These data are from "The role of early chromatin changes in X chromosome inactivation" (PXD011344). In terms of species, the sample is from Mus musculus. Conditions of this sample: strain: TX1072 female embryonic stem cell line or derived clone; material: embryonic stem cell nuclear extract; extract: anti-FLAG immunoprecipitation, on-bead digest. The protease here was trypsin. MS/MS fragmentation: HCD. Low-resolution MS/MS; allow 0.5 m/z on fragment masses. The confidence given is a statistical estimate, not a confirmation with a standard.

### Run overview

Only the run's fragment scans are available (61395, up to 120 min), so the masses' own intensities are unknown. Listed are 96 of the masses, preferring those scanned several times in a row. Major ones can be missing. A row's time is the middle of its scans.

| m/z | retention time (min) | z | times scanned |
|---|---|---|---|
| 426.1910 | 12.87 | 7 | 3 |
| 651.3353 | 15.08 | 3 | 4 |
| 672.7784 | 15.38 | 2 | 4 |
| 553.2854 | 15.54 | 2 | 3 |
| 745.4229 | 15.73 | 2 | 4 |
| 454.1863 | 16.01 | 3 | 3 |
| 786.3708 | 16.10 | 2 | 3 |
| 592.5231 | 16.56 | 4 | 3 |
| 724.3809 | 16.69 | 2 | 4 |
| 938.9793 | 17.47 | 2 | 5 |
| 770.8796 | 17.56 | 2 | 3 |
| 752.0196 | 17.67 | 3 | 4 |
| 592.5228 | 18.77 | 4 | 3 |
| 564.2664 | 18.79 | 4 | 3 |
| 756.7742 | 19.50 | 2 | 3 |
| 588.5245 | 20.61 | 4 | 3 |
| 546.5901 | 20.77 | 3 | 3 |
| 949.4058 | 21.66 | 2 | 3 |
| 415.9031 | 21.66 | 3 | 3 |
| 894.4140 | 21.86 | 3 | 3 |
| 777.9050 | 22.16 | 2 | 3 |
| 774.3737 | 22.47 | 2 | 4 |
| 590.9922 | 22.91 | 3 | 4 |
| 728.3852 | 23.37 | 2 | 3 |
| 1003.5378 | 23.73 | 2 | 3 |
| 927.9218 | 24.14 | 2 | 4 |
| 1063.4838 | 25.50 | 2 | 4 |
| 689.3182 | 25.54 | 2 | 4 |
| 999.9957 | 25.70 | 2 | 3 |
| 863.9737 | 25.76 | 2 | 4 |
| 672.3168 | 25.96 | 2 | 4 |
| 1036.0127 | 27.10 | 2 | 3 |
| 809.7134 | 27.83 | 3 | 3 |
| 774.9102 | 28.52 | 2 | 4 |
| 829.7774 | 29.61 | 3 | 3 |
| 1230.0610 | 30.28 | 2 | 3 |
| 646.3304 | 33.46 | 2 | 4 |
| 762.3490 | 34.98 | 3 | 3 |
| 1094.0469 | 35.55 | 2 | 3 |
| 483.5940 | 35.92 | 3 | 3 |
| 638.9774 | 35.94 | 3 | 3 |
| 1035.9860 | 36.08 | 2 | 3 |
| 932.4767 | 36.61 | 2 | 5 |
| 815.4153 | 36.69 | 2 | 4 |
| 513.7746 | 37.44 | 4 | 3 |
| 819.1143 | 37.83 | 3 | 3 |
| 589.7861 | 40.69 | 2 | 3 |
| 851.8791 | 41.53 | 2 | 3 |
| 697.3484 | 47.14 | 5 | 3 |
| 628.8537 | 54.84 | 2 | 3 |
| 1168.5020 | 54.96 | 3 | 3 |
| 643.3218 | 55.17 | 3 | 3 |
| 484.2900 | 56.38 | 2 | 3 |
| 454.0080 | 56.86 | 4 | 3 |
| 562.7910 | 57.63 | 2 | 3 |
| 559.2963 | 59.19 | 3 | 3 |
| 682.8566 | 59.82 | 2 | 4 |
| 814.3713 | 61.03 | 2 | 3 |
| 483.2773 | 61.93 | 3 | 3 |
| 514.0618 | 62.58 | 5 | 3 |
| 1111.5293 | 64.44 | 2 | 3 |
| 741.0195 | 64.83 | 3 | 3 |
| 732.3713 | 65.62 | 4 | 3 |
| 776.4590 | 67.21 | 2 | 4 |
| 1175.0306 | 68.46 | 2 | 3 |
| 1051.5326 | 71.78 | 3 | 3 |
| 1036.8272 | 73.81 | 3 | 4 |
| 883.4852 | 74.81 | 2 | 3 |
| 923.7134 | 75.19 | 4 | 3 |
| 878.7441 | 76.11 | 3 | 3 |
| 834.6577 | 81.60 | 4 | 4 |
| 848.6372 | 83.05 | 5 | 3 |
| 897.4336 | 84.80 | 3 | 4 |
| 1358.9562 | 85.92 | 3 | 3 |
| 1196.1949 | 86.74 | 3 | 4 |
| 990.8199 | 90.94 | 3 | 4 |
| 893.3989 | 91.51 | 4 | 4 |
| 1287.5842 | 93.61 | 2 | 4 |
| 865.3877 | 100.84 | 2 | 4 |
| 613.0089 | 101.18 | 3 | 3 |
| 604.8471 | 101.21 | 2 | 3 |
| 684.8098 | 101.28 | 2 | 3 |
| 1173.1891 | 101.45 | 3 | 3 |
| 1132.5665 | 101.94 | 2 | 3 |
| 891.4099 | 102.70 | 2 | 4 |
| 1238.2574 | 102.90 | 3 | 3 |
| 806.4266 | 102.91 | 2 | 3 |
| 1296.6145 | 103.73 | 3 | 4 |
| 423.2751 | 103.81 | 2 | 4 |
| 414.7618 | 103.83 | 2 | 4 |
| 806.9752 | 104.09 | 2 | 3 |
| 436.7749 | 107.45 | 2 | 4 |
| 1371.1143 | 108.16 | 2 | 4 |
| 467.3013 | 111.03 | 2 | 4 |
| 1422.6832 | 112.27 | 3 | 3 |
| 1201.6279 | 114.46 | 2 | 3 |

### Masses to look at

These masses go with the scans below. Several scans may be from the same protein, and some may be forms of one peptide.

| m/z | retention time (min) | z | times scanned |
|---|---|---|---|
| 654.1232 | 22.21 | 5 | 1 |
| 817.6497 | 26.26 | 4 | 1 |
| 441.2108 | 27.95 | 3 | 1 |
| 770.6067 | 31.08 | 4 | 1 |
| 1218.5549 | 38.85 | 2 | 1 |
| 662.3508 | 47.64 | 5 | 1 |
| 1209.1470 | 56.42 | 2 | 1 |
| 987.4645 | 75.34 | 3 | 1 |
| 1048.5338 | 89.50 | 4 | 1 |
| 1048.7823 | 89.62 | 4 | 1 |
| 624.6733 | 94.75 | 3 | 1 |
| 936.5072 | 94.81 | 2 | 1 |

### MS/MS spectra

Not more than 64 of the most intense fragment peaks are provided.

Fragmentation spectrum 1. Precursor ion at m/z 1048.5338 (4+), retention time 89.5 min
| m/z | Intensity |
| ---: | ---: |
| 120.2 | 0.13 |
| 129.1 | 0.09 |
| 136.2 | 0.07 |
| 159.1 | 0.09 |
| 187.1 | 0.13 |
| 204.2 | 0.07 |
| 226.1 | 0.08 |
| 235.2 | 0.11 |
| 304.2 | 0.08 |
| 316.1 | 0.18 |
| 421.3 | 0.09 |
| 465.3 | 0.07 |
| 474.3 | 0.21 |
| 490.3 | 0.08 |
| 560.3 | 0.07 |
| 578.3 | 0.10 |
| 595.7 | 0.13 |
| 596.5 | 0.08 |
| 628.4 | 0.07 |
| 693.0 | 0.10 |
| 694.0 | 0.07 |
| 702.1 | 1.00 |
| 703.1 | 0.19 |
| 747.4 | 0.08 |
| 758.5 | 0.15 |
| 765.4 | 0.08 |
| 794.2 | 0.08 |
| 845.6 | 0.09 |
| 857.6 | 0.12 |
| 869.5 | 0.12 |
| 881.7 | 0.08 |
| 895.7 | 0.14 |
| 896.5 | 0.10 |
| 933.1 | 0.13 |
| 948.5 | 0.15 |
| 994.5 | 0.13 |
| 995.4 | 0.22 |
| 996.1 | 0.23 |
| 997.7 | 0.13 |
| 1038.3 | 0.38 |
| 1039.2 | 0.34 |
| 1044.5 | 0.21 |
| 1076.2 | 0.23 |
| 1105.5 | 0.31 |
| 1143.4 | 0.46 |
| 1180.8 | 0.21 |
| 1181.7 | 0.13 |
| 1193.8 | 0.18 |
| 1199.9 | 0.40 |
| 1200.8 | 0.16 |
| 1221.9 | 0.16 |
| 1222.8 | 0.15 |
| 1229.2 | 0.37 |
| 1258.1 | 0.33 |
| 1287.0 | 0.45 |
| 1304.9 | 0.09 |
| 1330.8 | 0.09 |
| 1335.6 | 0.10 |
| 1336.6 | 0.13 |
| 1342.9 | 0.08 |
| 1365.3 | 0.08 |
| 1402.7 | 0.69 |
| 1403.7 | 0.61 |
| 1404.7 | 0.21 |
Ion assignments: 702.1 is y12(2+), 1402.7 is y12, 1403.7 is y12 13C, 1143.4 is y32(3+), 1287.0 is y37(3+), 1199.9 is y34(3+), 1038.3 is y29(3+) or y19(2+), 1258.1 is y36(3+), 1076.2 is y30(3+), 995.4 is y28(3+), 1180.8 is y33(3+), 316.1 is b3-H2O, 1221.9 is y23(2+), 948.5 is y8 or b10-H2O, 758.5 is y13(2+), 895.7 is y25(3+), 187.1 is b2, 120.2 is immonium F, 994.5 is y18(2+), 857.6 is y24(3+), 578.3 is y5, 845.6 is y15(2+), 159.1 is a2, 421.3 is b4, 129.1 is y1-H2O, 794.2 is y14(2+), 765.4 is b8, 747.4 is b8-H2O, 490.3 is b5-H2O, 1342.9 is y25(2+), 560.3 is y5-H2O, 465.3 is y4, 204.2 is y2
Best match: VSFSSSGLNSLEGEINKGPNVSGLQCAIPDLENQKLNFGK
Chance of being right: 99%
Other possibilities: nothing close
Source protein: Sickle tail protein (Skt, A2AQ25)

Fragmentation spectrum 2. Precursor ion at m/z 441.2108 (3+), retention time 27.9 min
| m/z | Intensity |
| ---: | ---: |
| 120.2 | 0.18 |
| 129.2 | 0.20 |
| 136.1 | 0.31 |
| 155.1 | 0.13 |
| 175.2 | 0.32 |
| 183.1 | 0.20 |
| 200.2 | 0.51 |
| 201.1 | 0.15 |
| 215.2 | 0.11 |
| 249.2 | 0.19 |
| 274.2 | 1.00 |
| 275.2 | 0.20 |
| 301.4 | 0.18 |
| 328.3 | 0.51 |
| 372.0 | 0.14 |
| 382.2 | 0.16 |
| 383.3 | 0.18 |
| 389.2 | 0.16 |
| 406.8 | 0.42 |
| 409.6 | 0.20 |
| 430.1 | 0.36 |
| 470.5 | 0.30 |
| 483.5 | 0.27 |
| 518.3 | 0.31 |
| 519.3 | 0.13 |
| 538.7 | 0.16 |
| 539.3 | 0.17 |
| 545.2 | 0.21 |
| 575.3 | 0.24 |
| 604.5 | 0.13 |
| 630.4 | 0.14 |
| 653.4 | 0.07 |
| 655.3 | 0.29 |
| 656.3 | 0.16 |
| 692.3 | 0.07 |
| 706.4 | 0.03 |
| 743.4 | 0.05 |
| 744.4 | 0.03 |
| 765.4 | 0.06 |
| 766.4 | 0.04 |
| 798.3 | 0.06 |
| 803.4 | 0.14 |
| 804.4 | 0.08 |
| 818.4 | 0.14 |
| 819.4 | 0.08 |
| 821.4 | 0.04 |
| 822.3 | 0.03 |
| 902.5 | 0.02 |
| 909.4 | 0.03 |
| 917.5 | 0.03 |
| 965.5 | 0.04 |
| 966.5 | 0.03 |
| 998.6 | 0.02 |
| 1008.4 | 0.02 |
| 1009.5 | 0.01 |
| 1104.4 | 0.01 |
Ion assignments: 274.2 is y2, 200.2 is a2, 328.3 is y5(2+), 175.2 is y1, 136.1 is immonium Y, 518.3 is y4, 655.3 is y5, 483.5 is y7(2+), 409.6 is y6(2+), 120.2 is immonium F, 656.3 is y5 13C, 389.2 is y3, 818.4 is y6, 604.5 is y9(2+), 519.3 is y4 13C, 819.4 is y6 13C, 965.5 is y7, 966.5 is y7 13C
Best match: NLEFYHEDVR
Chance of being right: 99%
Other possibilities: nothing close
Source protein: Sickle tail protein (Skt, A2AQ25)

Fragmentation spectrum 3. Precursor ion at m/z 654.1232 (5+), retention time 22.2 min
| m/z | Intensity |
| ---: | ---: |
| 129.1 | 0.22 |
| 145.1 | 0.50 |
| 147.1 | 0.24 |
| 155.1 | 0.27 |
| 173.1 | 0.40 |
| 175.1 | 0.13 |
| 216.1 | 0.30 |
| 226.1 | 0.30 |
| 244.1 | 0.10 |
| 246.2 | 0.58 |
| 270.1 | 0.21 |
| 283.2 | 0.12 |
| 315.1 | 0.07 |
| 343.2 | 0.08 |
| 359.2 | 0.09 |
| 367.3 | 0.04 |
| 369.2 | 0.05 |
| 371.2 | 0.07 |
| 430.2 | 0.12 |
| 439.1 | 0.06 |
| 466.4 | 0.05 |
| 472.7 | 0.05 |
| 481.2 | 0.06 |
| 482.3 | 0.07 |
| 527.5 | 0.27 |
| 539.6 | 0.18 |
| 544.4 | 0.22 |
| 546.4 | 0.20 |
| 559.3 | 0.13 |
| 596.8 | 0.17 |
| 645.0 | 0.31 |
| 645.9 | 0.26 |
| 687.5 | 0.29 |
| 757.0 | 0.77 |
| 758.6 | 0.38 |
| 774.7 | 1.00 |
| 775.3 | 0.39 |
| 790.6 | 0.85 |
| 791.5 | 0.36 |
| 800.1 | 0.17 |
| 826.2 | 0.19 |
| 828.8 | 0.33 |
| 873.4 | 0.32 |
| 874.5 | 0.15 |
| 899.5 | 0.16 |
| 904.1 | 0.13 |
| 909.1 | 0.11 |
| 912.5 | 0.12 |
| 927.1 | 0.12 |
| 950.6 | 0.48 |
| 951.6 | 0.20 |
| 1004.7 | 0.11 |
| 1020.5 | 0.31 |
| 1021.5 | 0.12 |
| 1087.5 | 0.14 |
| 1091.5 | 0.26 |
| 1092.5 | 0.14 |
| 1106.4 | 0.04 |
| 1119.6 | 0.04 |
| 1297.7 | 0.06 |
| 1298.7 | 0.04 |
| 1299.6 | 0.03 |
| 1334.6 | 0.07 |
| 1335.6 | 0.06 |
Ion assignments: 790.6 is y16(2+), 246.2 is y2, 145.1 is a2, 950.6 is y10 or b28(3+), 173.1 is b2, 828.8 is y24(3+), 226.1 is b3-H2O, 216.1 is a3, 527.5 is y16(3+), 155.1 is b2-H2O, 147.1 is y1, 129.1 is y1-H2O, 544.4 is y11(2+), 826.2 is y17(2+), 596.8 is y18(3+), 1087.5 is y11, 909.1 is y26(3+), 244.1 is b3, 343.2 is y3-H2O, 315.1 is b4, 1297.7 is y13, 1298.7 is y13 13C
Best match: ATAAEVLKHQEETAHAPGQPLHCSTGSPGDVK
Chance of being right: 90%
Other possibilities: nothing close
Source protein: Sickle tail protein (Skt, A2AQ25)

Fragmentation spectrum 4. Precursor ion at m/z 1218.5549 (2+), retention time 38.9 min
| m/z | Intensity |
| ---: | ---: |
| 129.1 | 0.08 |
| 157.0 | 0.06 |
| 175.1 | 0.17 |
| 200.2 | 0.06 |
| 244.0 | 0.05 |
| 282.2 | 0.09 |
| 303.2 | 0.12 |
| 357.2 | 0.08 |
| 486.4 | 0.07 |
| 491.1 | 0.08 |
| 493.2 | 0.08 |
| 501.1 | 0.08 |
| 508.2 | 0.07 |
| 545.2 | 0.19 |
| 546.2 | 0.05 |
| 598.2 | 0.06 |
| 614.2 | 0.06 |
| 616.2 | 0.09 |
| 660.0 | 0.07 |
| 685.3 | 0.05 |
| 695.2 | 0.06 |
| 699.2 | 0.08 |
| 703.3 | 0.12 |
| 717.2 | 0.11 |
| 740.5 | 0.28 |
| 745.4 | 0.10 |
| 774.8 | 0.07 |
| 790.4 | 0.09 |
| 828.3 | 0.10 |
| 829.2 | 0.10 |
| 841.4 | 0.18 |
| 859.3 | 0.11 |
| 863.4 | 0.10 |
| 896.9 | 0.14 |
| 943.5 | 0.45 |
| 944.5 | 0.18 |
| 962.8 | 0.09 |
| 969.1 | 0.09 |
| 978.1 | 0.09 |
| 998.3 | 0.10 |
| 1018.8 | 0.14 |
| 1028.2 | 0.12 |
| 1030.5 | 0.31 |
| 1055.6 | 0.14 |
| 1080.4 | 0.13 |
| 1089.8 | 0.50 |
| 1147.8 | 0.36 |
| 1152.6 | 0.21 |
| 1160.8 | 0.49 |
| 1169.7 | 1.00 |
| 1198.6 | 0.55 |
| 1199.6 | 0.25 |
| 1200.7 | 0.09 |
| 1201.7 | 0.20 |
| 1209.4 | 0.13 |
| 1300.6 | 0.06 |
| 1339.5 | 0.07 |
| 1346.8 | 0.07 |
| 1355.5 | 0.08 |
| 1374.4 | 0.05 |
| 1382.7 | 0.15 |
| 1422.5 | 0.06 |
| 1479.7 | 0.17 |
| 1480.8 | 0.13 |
Ion assignments: 1169.7 is precursor-H3PO4(2+), 1198.6 is y12, 943.5 is y9, 1147.8 is y23(2+), 1030.5 is y10, 740.5 is y15(2+), 1199.6 is y12 13C, 545.2 is y5, 944.5 is y9 13C, 175.1 is y1, 1479.7 is y15, 1382.7 is y14, 1480.8 is y15 13C, 1209.4 is precursor-H2O(2+), 303.2 is y3, 703.3 is b8, 859.3 is b10-H3PO4, 828.3 is y8-H2O, 745.4 is y7, 790.4 is b9, 616.2 is b7, 501.1 is a6, 774.8 is y16-H3PO4(2+), 598.2 is b7-H2O, 157.0 is y1-H2O, 685.3 is b8-H2O, 546.2 is y5 13C
Best match: AAPTTSSSSS[Phospho]PPSPASPTSLNQGAR
Chance of being right: 95%
Other possibilities: nothing close
Source protein: Sickle tail protein (Skt, A2AQ25)

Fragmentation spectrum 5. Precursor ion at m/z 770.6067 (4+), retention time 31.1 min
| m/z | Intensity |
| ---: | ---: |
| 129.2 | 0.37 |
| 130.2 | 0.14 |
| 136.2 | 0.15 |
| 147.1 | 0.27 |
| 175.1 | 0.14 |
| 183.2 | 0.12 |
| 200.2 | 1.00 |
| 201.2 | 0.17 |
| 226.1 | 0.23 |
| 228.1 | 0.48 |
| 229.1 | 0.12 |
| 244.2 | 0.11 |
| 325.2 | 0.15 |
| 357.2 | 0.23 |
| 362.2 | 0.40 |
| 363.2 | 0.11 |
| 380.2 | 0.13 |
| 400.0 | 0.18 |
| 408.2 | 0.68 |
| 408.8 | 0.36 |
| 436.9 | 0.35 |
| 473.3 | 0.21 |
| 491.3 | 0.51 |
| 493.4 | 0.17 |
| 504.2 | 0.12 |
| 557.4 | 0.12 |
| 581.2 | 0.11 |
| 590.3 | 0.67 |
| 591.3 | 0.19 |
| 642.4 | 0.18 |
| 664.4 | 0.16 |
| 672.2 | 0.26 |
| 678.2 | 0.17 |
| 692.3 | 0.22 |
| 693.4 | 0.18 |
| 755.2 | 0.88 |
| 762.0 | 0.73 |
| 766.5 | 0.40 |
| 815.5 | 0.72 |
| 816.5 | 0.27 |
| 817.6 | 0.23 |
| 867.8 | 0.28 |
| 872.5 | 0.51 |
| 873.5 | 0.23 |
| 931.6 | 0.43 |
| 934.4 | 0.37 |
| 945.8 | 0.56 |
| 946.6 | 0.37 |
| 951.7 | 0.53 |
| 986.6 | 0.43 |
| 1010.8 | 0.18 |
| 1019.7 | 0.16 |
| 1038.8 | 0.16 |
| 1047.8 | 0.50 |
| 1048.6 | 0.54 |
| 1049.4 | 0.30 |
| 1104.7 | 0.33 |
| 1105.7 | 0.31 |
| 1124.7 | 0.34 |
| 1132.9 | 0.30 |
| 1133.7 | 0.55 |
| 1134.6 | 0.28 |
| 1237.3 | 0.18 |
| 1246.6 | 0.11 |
Ion assignments: 200.2 is a2, 815.5 is y7, 408.2 is y7(2+), 590.3 is y5, 1048.6 is b8, 951.7 is y24(3+), 491.3 is y4, 872.5 is y8, 1047.8 is b17(2+), 228.1 is b2, 931.6 is b15(2+), 986.6 is y9, 362.2 is y3, 766.5 is precursor-H2O(4+), 129.2 is y1-H2O, 436.9 is y8(2+), 1104.7 is b18(2+), 1049.4 is b8 13C, 1132.9 is b19(2+), 147.1 is y1, 816.5 is y7 13C, 873.5 is y8 13C, 357.2 is b3, 473.3 is y4-H2O, 591.3 is y5 13C, 678.2 is y18(3+), 136.2 is immonium Y, 504.2 is b4, 363.2 is y3 13C
Best match: NLEFYHEDVRKSDVECENGPQVESQK
Chance of being right: 99%
Other possibilities: nothing close
Source protein: Sickle tail protein (Skt, A2AQ25)

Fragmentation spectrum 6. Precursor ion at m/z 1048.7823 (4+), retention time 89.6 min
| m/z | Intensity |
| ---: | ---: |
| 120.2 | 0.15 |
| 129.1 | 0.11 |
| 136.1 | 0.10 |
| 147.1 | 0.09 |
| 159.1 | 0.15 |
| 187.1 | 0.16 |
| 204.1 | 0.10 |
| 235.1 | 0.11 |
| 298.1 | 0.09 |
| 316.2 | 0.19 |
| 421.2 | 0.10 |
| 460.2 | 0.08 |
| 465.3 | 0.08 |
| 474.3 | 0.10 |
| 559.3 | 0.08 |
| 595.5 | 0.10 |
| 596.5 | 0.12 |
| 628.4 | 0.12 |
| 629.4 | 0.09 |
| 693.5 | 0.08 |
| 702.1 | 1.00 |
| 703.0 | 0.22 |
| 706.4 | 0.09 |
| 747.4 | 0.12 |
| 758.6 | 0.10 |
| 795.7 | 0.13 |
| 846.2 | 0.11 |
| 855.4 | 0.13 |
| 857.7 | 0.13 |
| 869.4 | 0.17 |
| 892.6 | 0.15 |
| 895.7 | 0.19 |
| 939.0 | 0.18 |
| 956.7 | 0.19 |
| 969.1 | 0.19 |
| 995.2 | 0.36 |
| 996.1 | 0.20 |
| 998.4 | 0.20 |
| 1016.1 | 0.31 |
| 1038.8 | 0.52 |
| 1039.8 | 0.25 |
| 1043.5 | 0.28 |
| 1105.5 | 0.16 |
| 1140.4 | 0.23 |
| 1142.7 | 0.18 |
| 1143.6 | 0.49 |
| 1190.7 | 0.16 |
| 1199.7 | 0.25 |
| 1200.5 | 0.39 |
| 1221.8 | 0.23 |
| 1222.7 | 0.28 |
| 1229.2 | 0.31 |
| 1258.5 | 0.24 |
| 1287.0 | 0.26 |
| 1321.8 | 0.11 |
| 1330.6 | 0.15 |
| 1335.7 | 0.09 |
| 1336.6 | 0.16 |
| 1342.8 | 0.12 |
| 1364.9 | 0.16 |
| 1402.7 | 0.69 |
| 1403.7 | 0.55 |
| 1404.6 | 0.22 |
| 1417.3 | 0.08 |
Ion assignments: 702.1 is y12(2+), 1402.7 is y12, 1403.7 is y12 13C, 995.2 is y28(3+), 1287.0 is y37(3+), 1221.8 is y23(2+), 895.7 is y25(3+), 316.2 is b3-H2O, 1190.7 is y10, 1364.9 is y39(3+), 187.1 is b2, 159.1 is a2, 120.2 is immonium F, 857.7 is y24(3+), 1342.8 is y25(2+), 747.4 is b8-H2O, 129.1 is y1-H2O, 204.1 is y2, 758.6 is y13(2+), 421.2 is b4, 147.1 is y1, 706.4 is y6, 465.3 is y4
Best match: VSFSSSGLNSLEGEINKGPNVSGLQCAIPDLENQKLNFGK as its M+1 isotope
Chance of being right: 75%
Other possibilities: VSFSSSGLNSLEGEINKGPNVSGLQ[Deamidated]CAIPDLENQKLNFGK [5%]; none of these [20%]
Deamidation and a 13C precursor both add about 1 Da.
Source protein: Sickle tail protein (Skt, A2AQ25), if the peptide is right

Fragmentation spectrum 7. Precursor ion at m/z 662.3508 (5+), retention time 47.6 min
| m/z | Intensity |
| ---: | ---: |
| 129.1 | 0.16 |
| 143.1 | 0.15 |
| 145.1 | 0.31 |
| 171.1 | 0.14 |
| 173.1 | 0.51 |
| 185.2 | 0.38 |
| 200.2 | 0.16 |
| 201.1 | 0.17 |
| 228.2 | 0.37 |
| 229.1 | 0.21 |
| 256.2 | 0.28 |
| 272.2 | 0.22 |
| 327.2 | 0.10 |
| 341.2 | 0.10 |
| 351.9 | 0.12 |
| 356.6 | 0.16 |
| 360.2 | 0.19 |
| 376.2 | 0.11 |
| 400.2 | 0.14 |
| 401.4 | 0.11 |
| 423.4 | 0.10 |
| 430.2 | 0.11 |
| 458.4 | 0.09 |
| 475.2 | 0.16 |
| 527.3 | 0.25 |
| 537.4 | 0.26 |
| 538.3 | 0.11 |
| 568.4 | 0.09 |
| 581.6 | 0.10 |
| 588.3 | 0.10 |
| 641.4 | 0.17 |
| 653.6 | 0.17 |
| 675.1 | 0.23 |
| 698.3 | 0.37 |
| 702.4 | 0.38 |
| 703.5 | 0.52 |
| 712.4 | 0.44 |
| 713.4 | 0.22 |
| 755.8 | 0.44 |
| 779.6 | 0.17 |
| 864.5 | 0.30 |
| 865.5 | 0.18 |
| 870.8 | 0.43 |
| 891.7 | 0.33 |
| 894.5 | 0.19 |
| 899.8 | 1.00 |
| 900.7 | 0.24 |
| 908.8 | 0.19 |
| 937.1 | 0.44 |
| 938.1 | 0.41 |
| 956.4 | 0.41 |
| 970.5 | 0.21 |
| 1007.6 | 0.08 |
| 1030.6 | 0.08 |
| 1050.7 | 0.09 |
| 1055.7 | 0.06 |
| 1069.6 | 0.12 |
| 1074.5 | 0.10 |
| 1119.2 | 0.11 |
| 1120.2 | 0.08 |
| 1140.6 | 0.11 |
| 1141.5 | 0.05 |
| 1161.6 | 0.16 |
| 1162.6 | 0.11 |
Ion assignments: 899.8 is y25(3+), 173.1 is b2, 870.8 is y24(3+), 702.4 is y6, 145.1 is a2, 272.2 is b3, 970.5 is y27(3+), 360.2 is y3, 779.6 is y14(2+) or y21(3+), 475.2 is y4, 129.1 is y1-H2O, 400.2 is b4, 351.9 is y6(2+), 1119.2 is y20(2+), 588.3 is y5, 1050.7 is y19(2+), 1030.6 is y9
Best match: TAVQVLSSGEVHDIVSQKGQDVQTVNIDGRK
Chance of being right: 99%
Other possibilities: nothing close
Source protein: Sickle tail protein (Skt, A2AQ25)

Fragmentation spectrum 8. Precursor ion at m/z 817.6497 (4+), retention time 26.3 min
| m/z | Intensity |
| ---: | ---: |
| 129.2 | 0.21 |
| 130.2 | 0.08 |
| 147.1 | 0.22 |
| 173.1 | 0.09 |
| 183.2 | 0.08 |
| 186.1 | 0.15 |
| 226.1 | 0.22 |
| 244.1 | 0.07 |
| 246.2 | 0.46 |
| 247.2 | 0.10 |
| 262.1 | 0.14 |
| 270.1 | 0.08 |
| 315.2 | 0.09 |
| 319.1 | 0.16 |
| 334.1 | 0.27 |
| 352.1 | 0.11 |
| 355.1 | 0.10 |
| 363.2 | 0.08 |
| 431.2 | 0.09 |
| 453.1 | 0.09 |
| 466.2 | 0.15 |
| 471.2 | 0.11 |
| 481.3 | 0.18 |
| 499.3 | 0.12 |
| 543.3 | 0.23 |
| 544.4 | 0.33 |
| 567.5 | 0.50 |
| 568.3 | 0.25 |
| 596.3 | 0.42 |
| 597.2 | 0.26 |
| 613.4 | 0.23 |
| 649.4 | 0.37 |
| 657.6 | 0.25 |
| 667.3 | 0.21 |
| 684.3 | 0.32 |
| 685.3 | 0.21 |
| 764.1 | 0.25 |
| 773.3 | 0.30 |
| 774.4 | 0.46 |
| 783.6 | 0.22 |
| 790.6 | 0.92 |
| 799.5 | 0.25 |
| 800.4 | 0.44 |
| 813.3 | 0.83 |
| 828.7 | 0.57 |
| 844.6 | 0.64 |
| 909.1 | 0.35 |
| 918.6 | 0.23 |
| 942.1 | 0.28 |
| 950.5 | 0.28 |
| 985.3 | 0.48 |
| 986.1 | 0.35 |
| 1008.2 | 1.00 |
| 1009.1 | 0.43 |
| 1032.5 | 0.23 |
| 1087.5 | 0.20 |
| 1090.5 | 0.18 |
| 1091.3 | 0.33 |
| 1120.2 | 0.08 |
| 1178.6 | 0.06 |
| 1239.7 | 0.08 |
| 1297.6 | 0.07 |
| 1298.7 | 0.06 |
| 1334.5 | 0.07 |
Ion assignments: 1008.2 is b30(3+), 790.6 is y16(2+), 844.6 is b16(2+), 828.7 is y24(3+), 246.2 is y2, 649.4 is y13(2+), 909.1 is y26(3+), 544.4 is y11(2+), 773.3 is b22(3+), 950.5 is y10, 942.1 is y27(3+), 657.6 is b19(3+), 1032.5 is y30(3+) or b10-NH3, 543.3 is b6, 147.1 is y1, 226.1 is b3-H2O, 129.2 is y1-H2O, 1087.5 is y11, 1090.5 is b21(2+), 315.2 is b4, 173.1 is b2, 244.1 is b3, 1297.6 is y13, 1298.7 is y13 13C, 1178.6 is b11
Best match: ATAAEVLKHQEETAHAPGQPLHCSTGSPGDVK as its M+1 isotope
Chance of being right: 55%
Other possibilities: ATAAEVLKHQEETAHAPGQ[Deamidated]PLHCSTGSPGDVK [20%]; ATAAEVLKHQ[Deamidated]EETAHAPGQPLHCSTGSPGDVK [10%]; none of these [15%]
Source protein: Sickle tail protein (Skt, A2AQ25)

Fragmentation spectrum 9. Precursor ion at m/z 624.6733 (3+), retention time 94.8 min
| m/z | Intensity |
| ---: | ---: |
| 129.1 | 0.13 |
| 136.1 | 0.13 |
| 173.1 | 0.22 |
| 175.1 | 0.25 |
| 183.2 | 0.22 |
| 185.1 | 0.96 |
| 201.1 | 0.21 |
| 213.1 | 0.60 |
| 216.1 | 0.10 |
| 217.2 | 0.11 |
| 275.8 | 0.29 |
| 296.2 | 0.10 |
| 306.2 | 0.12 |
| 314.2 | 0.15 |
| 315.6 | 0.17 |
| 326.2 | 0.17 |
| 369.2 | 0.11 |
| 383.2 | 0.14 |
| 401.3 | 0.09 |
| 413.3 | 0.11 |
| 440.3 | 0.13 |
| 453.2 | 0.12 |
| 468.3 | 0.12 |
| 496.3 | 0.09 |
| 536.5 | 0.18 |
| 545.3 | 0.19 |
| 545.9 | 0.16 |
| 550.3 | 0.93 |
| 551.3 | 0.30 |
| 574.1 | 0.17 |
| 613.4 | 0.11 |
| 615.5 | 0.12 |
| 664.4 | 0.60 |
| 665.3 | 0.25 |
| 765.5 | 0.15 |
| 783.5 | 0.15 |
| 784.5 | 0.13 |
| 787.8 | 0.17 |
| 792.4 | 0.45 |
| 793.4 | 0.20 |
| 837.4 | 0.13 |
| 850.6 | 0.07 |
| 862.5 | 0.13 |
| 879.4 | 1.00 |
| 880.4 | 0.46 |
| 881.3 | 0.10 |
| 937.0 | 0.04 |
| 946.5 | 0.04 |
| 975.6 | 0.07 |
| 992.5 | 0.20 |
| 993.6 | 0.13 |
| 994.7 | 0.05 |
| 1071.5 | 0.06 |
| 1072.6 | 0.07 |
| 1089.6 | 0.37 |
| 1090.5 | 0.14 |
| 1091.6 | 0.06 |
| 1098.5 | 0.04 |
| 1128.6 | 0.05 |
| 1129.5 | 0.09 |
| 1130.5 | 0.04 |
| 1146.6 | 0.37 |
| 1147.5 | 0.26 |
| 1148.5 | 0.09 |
Ion assignments: 879.4 is y7, 185.1 is a2, 550.3 is y4, 664.4 is y5, 213.1 is b2, 880.4 is y7 13C, 792.4 is y6, 1089.6 is y9, 1146.6 is y10, 551.3 is y4 13C, 275.8 is y4(2+), 1147.5 is y10 13C, 175.1 is y1, 665.3 is y5 13C, 793.4 is y6 13C, 992.5 is y8, 545.3 is y9(2+), 326.2 is b3, 574.1 is y10(2+), 783.5 is b8, 1090.5 is y9 13C, 440.3 is y7(2+), 453.2 is y3, 306.2 is y2, 613.4 is b6, 1129.5 is y10-NH3, 1072.6 is y9-NH3, 975.6 is b10-H2O, 1071.5 is y9-H2O, 1128.6 is y10-H2O, 1130.5 is y10-NH3 13C
Best match: LVLAESLGPLSQNPFMR
Chance of being right: 99%
Other possibilities: nothing close
Source protein: Taperin (Tprn, A2AI08)

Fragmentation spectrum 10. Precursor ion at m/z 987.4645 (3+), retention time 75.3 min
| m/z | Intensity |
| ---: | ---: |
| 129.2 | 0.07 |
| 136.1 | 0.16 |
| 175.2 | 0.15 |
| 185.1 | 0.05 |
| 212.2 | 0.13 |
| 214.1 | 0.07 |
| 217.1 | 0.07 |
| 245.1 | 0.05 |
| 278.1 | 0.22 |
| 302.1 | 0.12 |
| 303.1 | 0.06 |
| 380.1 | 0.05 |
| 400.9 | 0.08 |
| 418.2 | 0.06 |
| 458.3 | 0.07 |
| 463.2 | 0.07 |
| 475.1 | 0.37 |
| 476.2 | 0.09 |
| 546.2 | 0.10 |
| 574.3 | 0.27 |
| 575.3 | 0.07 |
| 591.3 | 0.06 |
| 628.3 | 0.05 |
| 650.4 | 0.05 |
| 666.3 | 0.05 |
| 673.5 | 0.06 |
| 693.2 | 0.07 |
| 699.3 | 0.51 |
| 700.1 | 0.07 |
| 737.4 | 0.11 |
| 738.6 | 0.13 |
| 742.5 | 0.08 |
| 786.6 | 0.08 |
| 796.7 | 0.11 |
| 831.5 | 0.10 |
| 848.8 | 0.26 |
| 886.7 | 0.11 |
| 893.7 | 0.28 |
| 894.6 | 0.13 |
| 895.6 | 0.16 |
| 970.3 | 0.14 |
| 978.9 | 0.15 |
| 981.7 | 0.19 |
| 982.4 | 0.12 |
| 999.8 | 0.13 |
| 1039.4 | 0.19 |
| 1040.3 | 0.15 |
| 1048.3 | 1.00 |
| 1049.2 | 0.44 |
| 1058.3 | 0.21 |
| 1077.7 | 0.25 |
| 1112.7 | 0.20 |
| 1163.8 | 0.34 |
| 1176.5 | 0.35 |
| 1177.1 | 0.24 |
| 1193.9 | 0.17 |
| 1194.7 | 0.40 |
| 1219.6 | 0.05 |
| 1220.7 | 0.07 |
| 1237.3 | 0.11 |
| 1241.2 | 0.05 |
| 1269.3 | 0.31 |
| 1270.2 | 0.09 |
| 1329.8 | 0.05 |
Ion assignments: 1048.3 is y17(2+), 699.3 is y17(3+), 475.1 is b4, 893.7 is y14(2+), 574.3 is b5, 848.8 is y21(3+), 1112.7 is y18(2+), 981.7 is precursor-H2O(3+), 1193.9 is y19(2+) or b20-NH3(2+), 136.1 is immonium Y, 175.2 is y1, 999.8 is y16(2+), 737.4 is b6, 796.7 is y19(3+), 546.2 is a5, 476.2 is b4 13C, 786.6 is y12(2+), 400.9 is y6(2+), 575.3 is b5 13C, 418.2 is b3, 673.5 is y10(2+), 1329.8 is y22(2+)
Best match: [Acetyl]-MEDGVYEPPDLTPEERMELENIRR
Chance of being right: 99%
Other possibilities: nothing close
Source protein: Cytohesin-2 (Cyth2, P63034)

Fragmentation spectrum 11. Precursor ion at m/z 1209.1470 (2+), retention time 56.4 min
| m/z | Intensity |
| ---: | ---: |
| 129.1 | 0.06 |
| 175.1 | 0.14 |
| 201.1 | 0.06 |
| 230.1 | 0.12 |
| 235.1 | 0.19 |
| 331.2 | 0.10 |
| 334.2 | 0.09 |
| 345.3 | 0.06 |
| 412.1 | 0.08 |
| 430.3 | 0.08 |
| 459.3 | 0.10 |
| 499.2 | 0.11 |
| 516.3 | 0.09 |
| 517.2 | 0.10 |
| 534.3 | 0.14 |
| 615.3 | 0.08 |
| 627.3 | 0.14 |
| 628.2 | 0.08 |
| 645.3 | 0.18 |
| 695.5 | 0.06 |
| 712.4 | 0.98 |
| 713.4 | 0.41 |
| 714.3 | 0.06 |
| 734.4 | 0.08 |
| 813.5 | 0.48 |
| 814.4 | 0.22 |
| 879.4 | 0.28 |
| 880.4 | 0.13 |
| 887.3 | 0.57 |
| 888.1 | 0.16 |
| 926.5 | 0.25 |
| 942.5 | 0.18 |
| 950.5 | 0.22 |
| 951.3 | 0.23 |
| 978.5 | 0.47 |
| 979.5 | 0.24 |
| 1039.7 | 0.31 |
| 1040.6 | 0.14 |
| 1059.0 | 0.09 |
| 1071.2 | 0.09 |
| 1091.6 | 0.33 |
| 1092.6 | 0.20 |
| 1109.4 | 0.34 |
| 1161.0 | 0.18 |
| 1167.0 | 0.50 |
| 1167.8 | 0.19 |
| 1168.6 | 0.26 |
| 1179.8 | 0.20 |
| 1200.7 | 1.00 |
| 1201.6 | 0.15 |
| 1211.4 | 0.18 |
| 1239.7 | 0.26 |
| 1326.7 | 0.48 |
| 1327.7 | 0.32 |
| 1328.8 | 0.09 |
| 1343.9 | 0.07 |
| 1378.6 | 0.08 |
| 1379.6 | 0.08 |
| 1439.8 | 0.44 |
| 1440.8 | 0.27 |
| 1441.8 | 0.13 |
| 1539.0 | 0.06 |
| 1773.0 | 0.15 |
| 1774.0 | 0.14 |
Ion assignments: 712.4 is y7, 887.3 is y17(2+), 1326.7 is y13, 813.5 is y8, 978.5 is b9, 1439.8 is y14, 713.4 is y7 13C, 1109.4 is y21(2+), 1091.6 is b10, 1327.7 is y13 13C, 1039.7 is y10, 879.4 is b8, 1440.8 is y14 13C, 1168.6 is y11, 1239.7 is y12, 926.5 is y9, 979.5 is b9 13C, 951.3 is y18(2+), 950.5 is a9, 814.4 is y8 13C, 1092.6 is b10 13C, 645.3 is b6, 1773.0 is y17, 1040.6 is y10 13C, 627.3 is b6-H2O, 175.1 is y1, 1774.0 is y17 13C, 880.4 is b8 13C, 499.2 is b5-H2O, 331.2 is y3, 517.2 is b5, 459.3 is y4, 1378.6 is b13, 430.3 is b4, 412.1 is b4-H2O, 1379.6 is b13 13C, 615.3 is y6, 201.1 is b2, 695.5 is y7-NH3, 1539.0 is y15
Best match: AETQSQPHVLSAELLTPGVQGVR
Chance of being right: 99%
Other possibilities: nothing close
Source protein: Sickle tail protein (Skt, A2AQ25)

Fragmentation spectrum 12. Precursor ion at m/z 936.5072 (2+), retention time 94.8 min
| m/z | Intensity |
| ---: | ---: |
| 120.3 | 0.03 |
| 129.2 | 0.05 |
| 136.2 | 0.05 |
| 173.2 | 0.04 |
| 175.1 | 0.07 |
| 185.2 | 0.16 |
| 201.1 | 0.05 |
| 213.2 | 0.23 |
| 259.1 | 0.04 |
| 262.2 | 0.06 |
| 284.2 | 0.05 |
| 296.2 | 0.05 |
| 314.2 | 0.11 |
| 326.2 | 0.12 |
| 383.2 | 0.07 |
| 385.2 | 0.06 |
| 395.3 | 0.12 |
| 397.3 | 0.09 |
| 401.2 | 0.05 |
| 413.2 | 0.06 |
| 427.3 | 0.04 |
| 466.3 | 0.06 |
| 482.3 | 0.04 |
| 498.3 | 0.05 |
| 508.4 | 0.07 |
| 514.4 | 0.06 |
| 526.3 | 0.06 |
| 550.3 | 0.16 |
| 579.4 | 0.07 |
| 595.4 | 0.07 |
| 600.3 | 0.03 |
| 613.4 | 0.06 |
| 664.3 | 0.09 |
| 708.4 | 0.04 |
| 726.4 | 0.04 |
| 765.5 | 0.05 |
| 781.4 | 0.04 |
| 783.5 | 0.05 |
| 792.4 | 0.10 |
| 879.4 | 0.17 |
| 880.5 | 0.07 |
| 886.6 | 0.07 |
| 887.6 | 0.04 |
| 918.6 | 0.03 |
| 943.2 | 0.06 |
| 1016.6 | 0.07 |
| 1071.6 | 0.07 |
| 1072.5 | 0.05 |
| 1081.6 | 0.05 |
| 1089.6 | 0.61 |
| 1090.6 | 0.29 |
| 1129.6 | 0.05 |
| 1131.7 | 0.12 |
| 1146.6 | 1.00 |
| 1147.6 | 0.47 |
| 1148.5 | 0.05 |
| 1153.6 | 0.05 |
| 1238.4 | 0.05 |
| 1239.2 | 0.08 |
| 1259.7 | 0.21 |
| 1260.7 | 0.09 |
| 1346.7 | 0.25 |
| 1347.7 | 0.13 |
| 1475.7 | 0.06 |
Same neutral mass as scan 9, at another charge and at about the same time. The peaks in common include scan 9's b8, y1, y4, y5, y6, y7, y9 and y10.
Ion assignments: 1146.6 is y10, 1089.6 is y9, 1147.6 is y10 13C, 1090.6 is y9 13C, 1346.7 is y12, 213.2 is b2, 1259.7 is y11, 879.4 is y7, 185.2 is a2, 550.3 is y4, 1347.7 is y12 13C, 326.2 is b3, 792.4 is y6, 1260.7 is y11 13C, 664.3 is y5, 397.3 is b4, 508.4 is b5-H2O, 595.4 is b6-H2O, 1071.6 is y9-H2O, 175.1 is y1, 1475.7 is y13, 613.4 is b6, 526.3 is b5, 1129.6 is y10-NH3, 498.3 is a5, 783.5 is b8, 765.5 is b8-H2O, 708.4 is b7-H2O, 726.4 is b7
Best match: LVLAESLGPLSQNPFMR
Chance of being right: 99%
Other possibilities: nothing close
Source protein: Taperin (Tprn, A2AI08)

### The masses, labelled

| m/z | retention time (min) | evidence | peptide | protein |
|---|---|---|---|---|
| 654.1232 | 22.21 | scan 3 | ATAAEVLKHQEETAHAPGQPLHCSTGSPGDVK | Skt |
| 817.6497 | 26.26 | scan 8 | ATAAEVLKHQEETAHAPGQPLHCSTGSPGDVK as its M+1 isotope (modification uncertain) | Skt |
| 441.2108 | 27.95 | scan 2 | NLEFYHEDVR | Skt |
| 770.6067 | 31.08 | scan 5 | NLEFYHEDVRKSDVECENGPQVESQK | Skt |
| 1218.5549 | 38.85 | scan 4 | AAPTTSSSSS[Phospho]PPSPASPTSLNQGAR | Skt |
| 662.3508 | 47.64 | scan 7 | TAVQVLSSGEVHDIVSQKGQDVQTVNIDGRK | Skt |
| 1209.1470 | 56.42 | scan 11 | AETQSQPHVLSAELLTPGVQGVR | Skt |
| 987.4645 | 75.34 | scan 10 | [Acetyl]-MEDGVYEPPDLTPEERMELENIRR | Cyth2 |
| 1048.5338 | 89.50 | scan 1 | VSFSSSGLNSLEGEINKGPNVSGLQCAIPDLENQKLNFGK | Skt |
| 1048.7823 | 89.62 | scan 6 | VSFSSSGLNSLEGEINKGPNVSGLQCAIPDLENQKLNFGK as its M+1 isotope (uncertain) | Skt, if the peptide is right |
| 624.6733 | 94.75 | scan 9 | LVLAESLGPLSQNPFMR | Tprn |
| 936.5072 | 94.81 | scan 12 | LVLAESLGPLSQNPFMR | Tprn |

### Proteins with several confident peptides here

- Scans 1, 2, 3, 4, 5, 7, 8 and 11: 7 peptides of Sickle tail protein (Skt, A2AQ25). These scans cover residues 843-874, 1181-1206, 1268-1307, 1395-1425, 1520-1542 and 1890-1914 of its 1946 residues. Scan 6 may belong here too.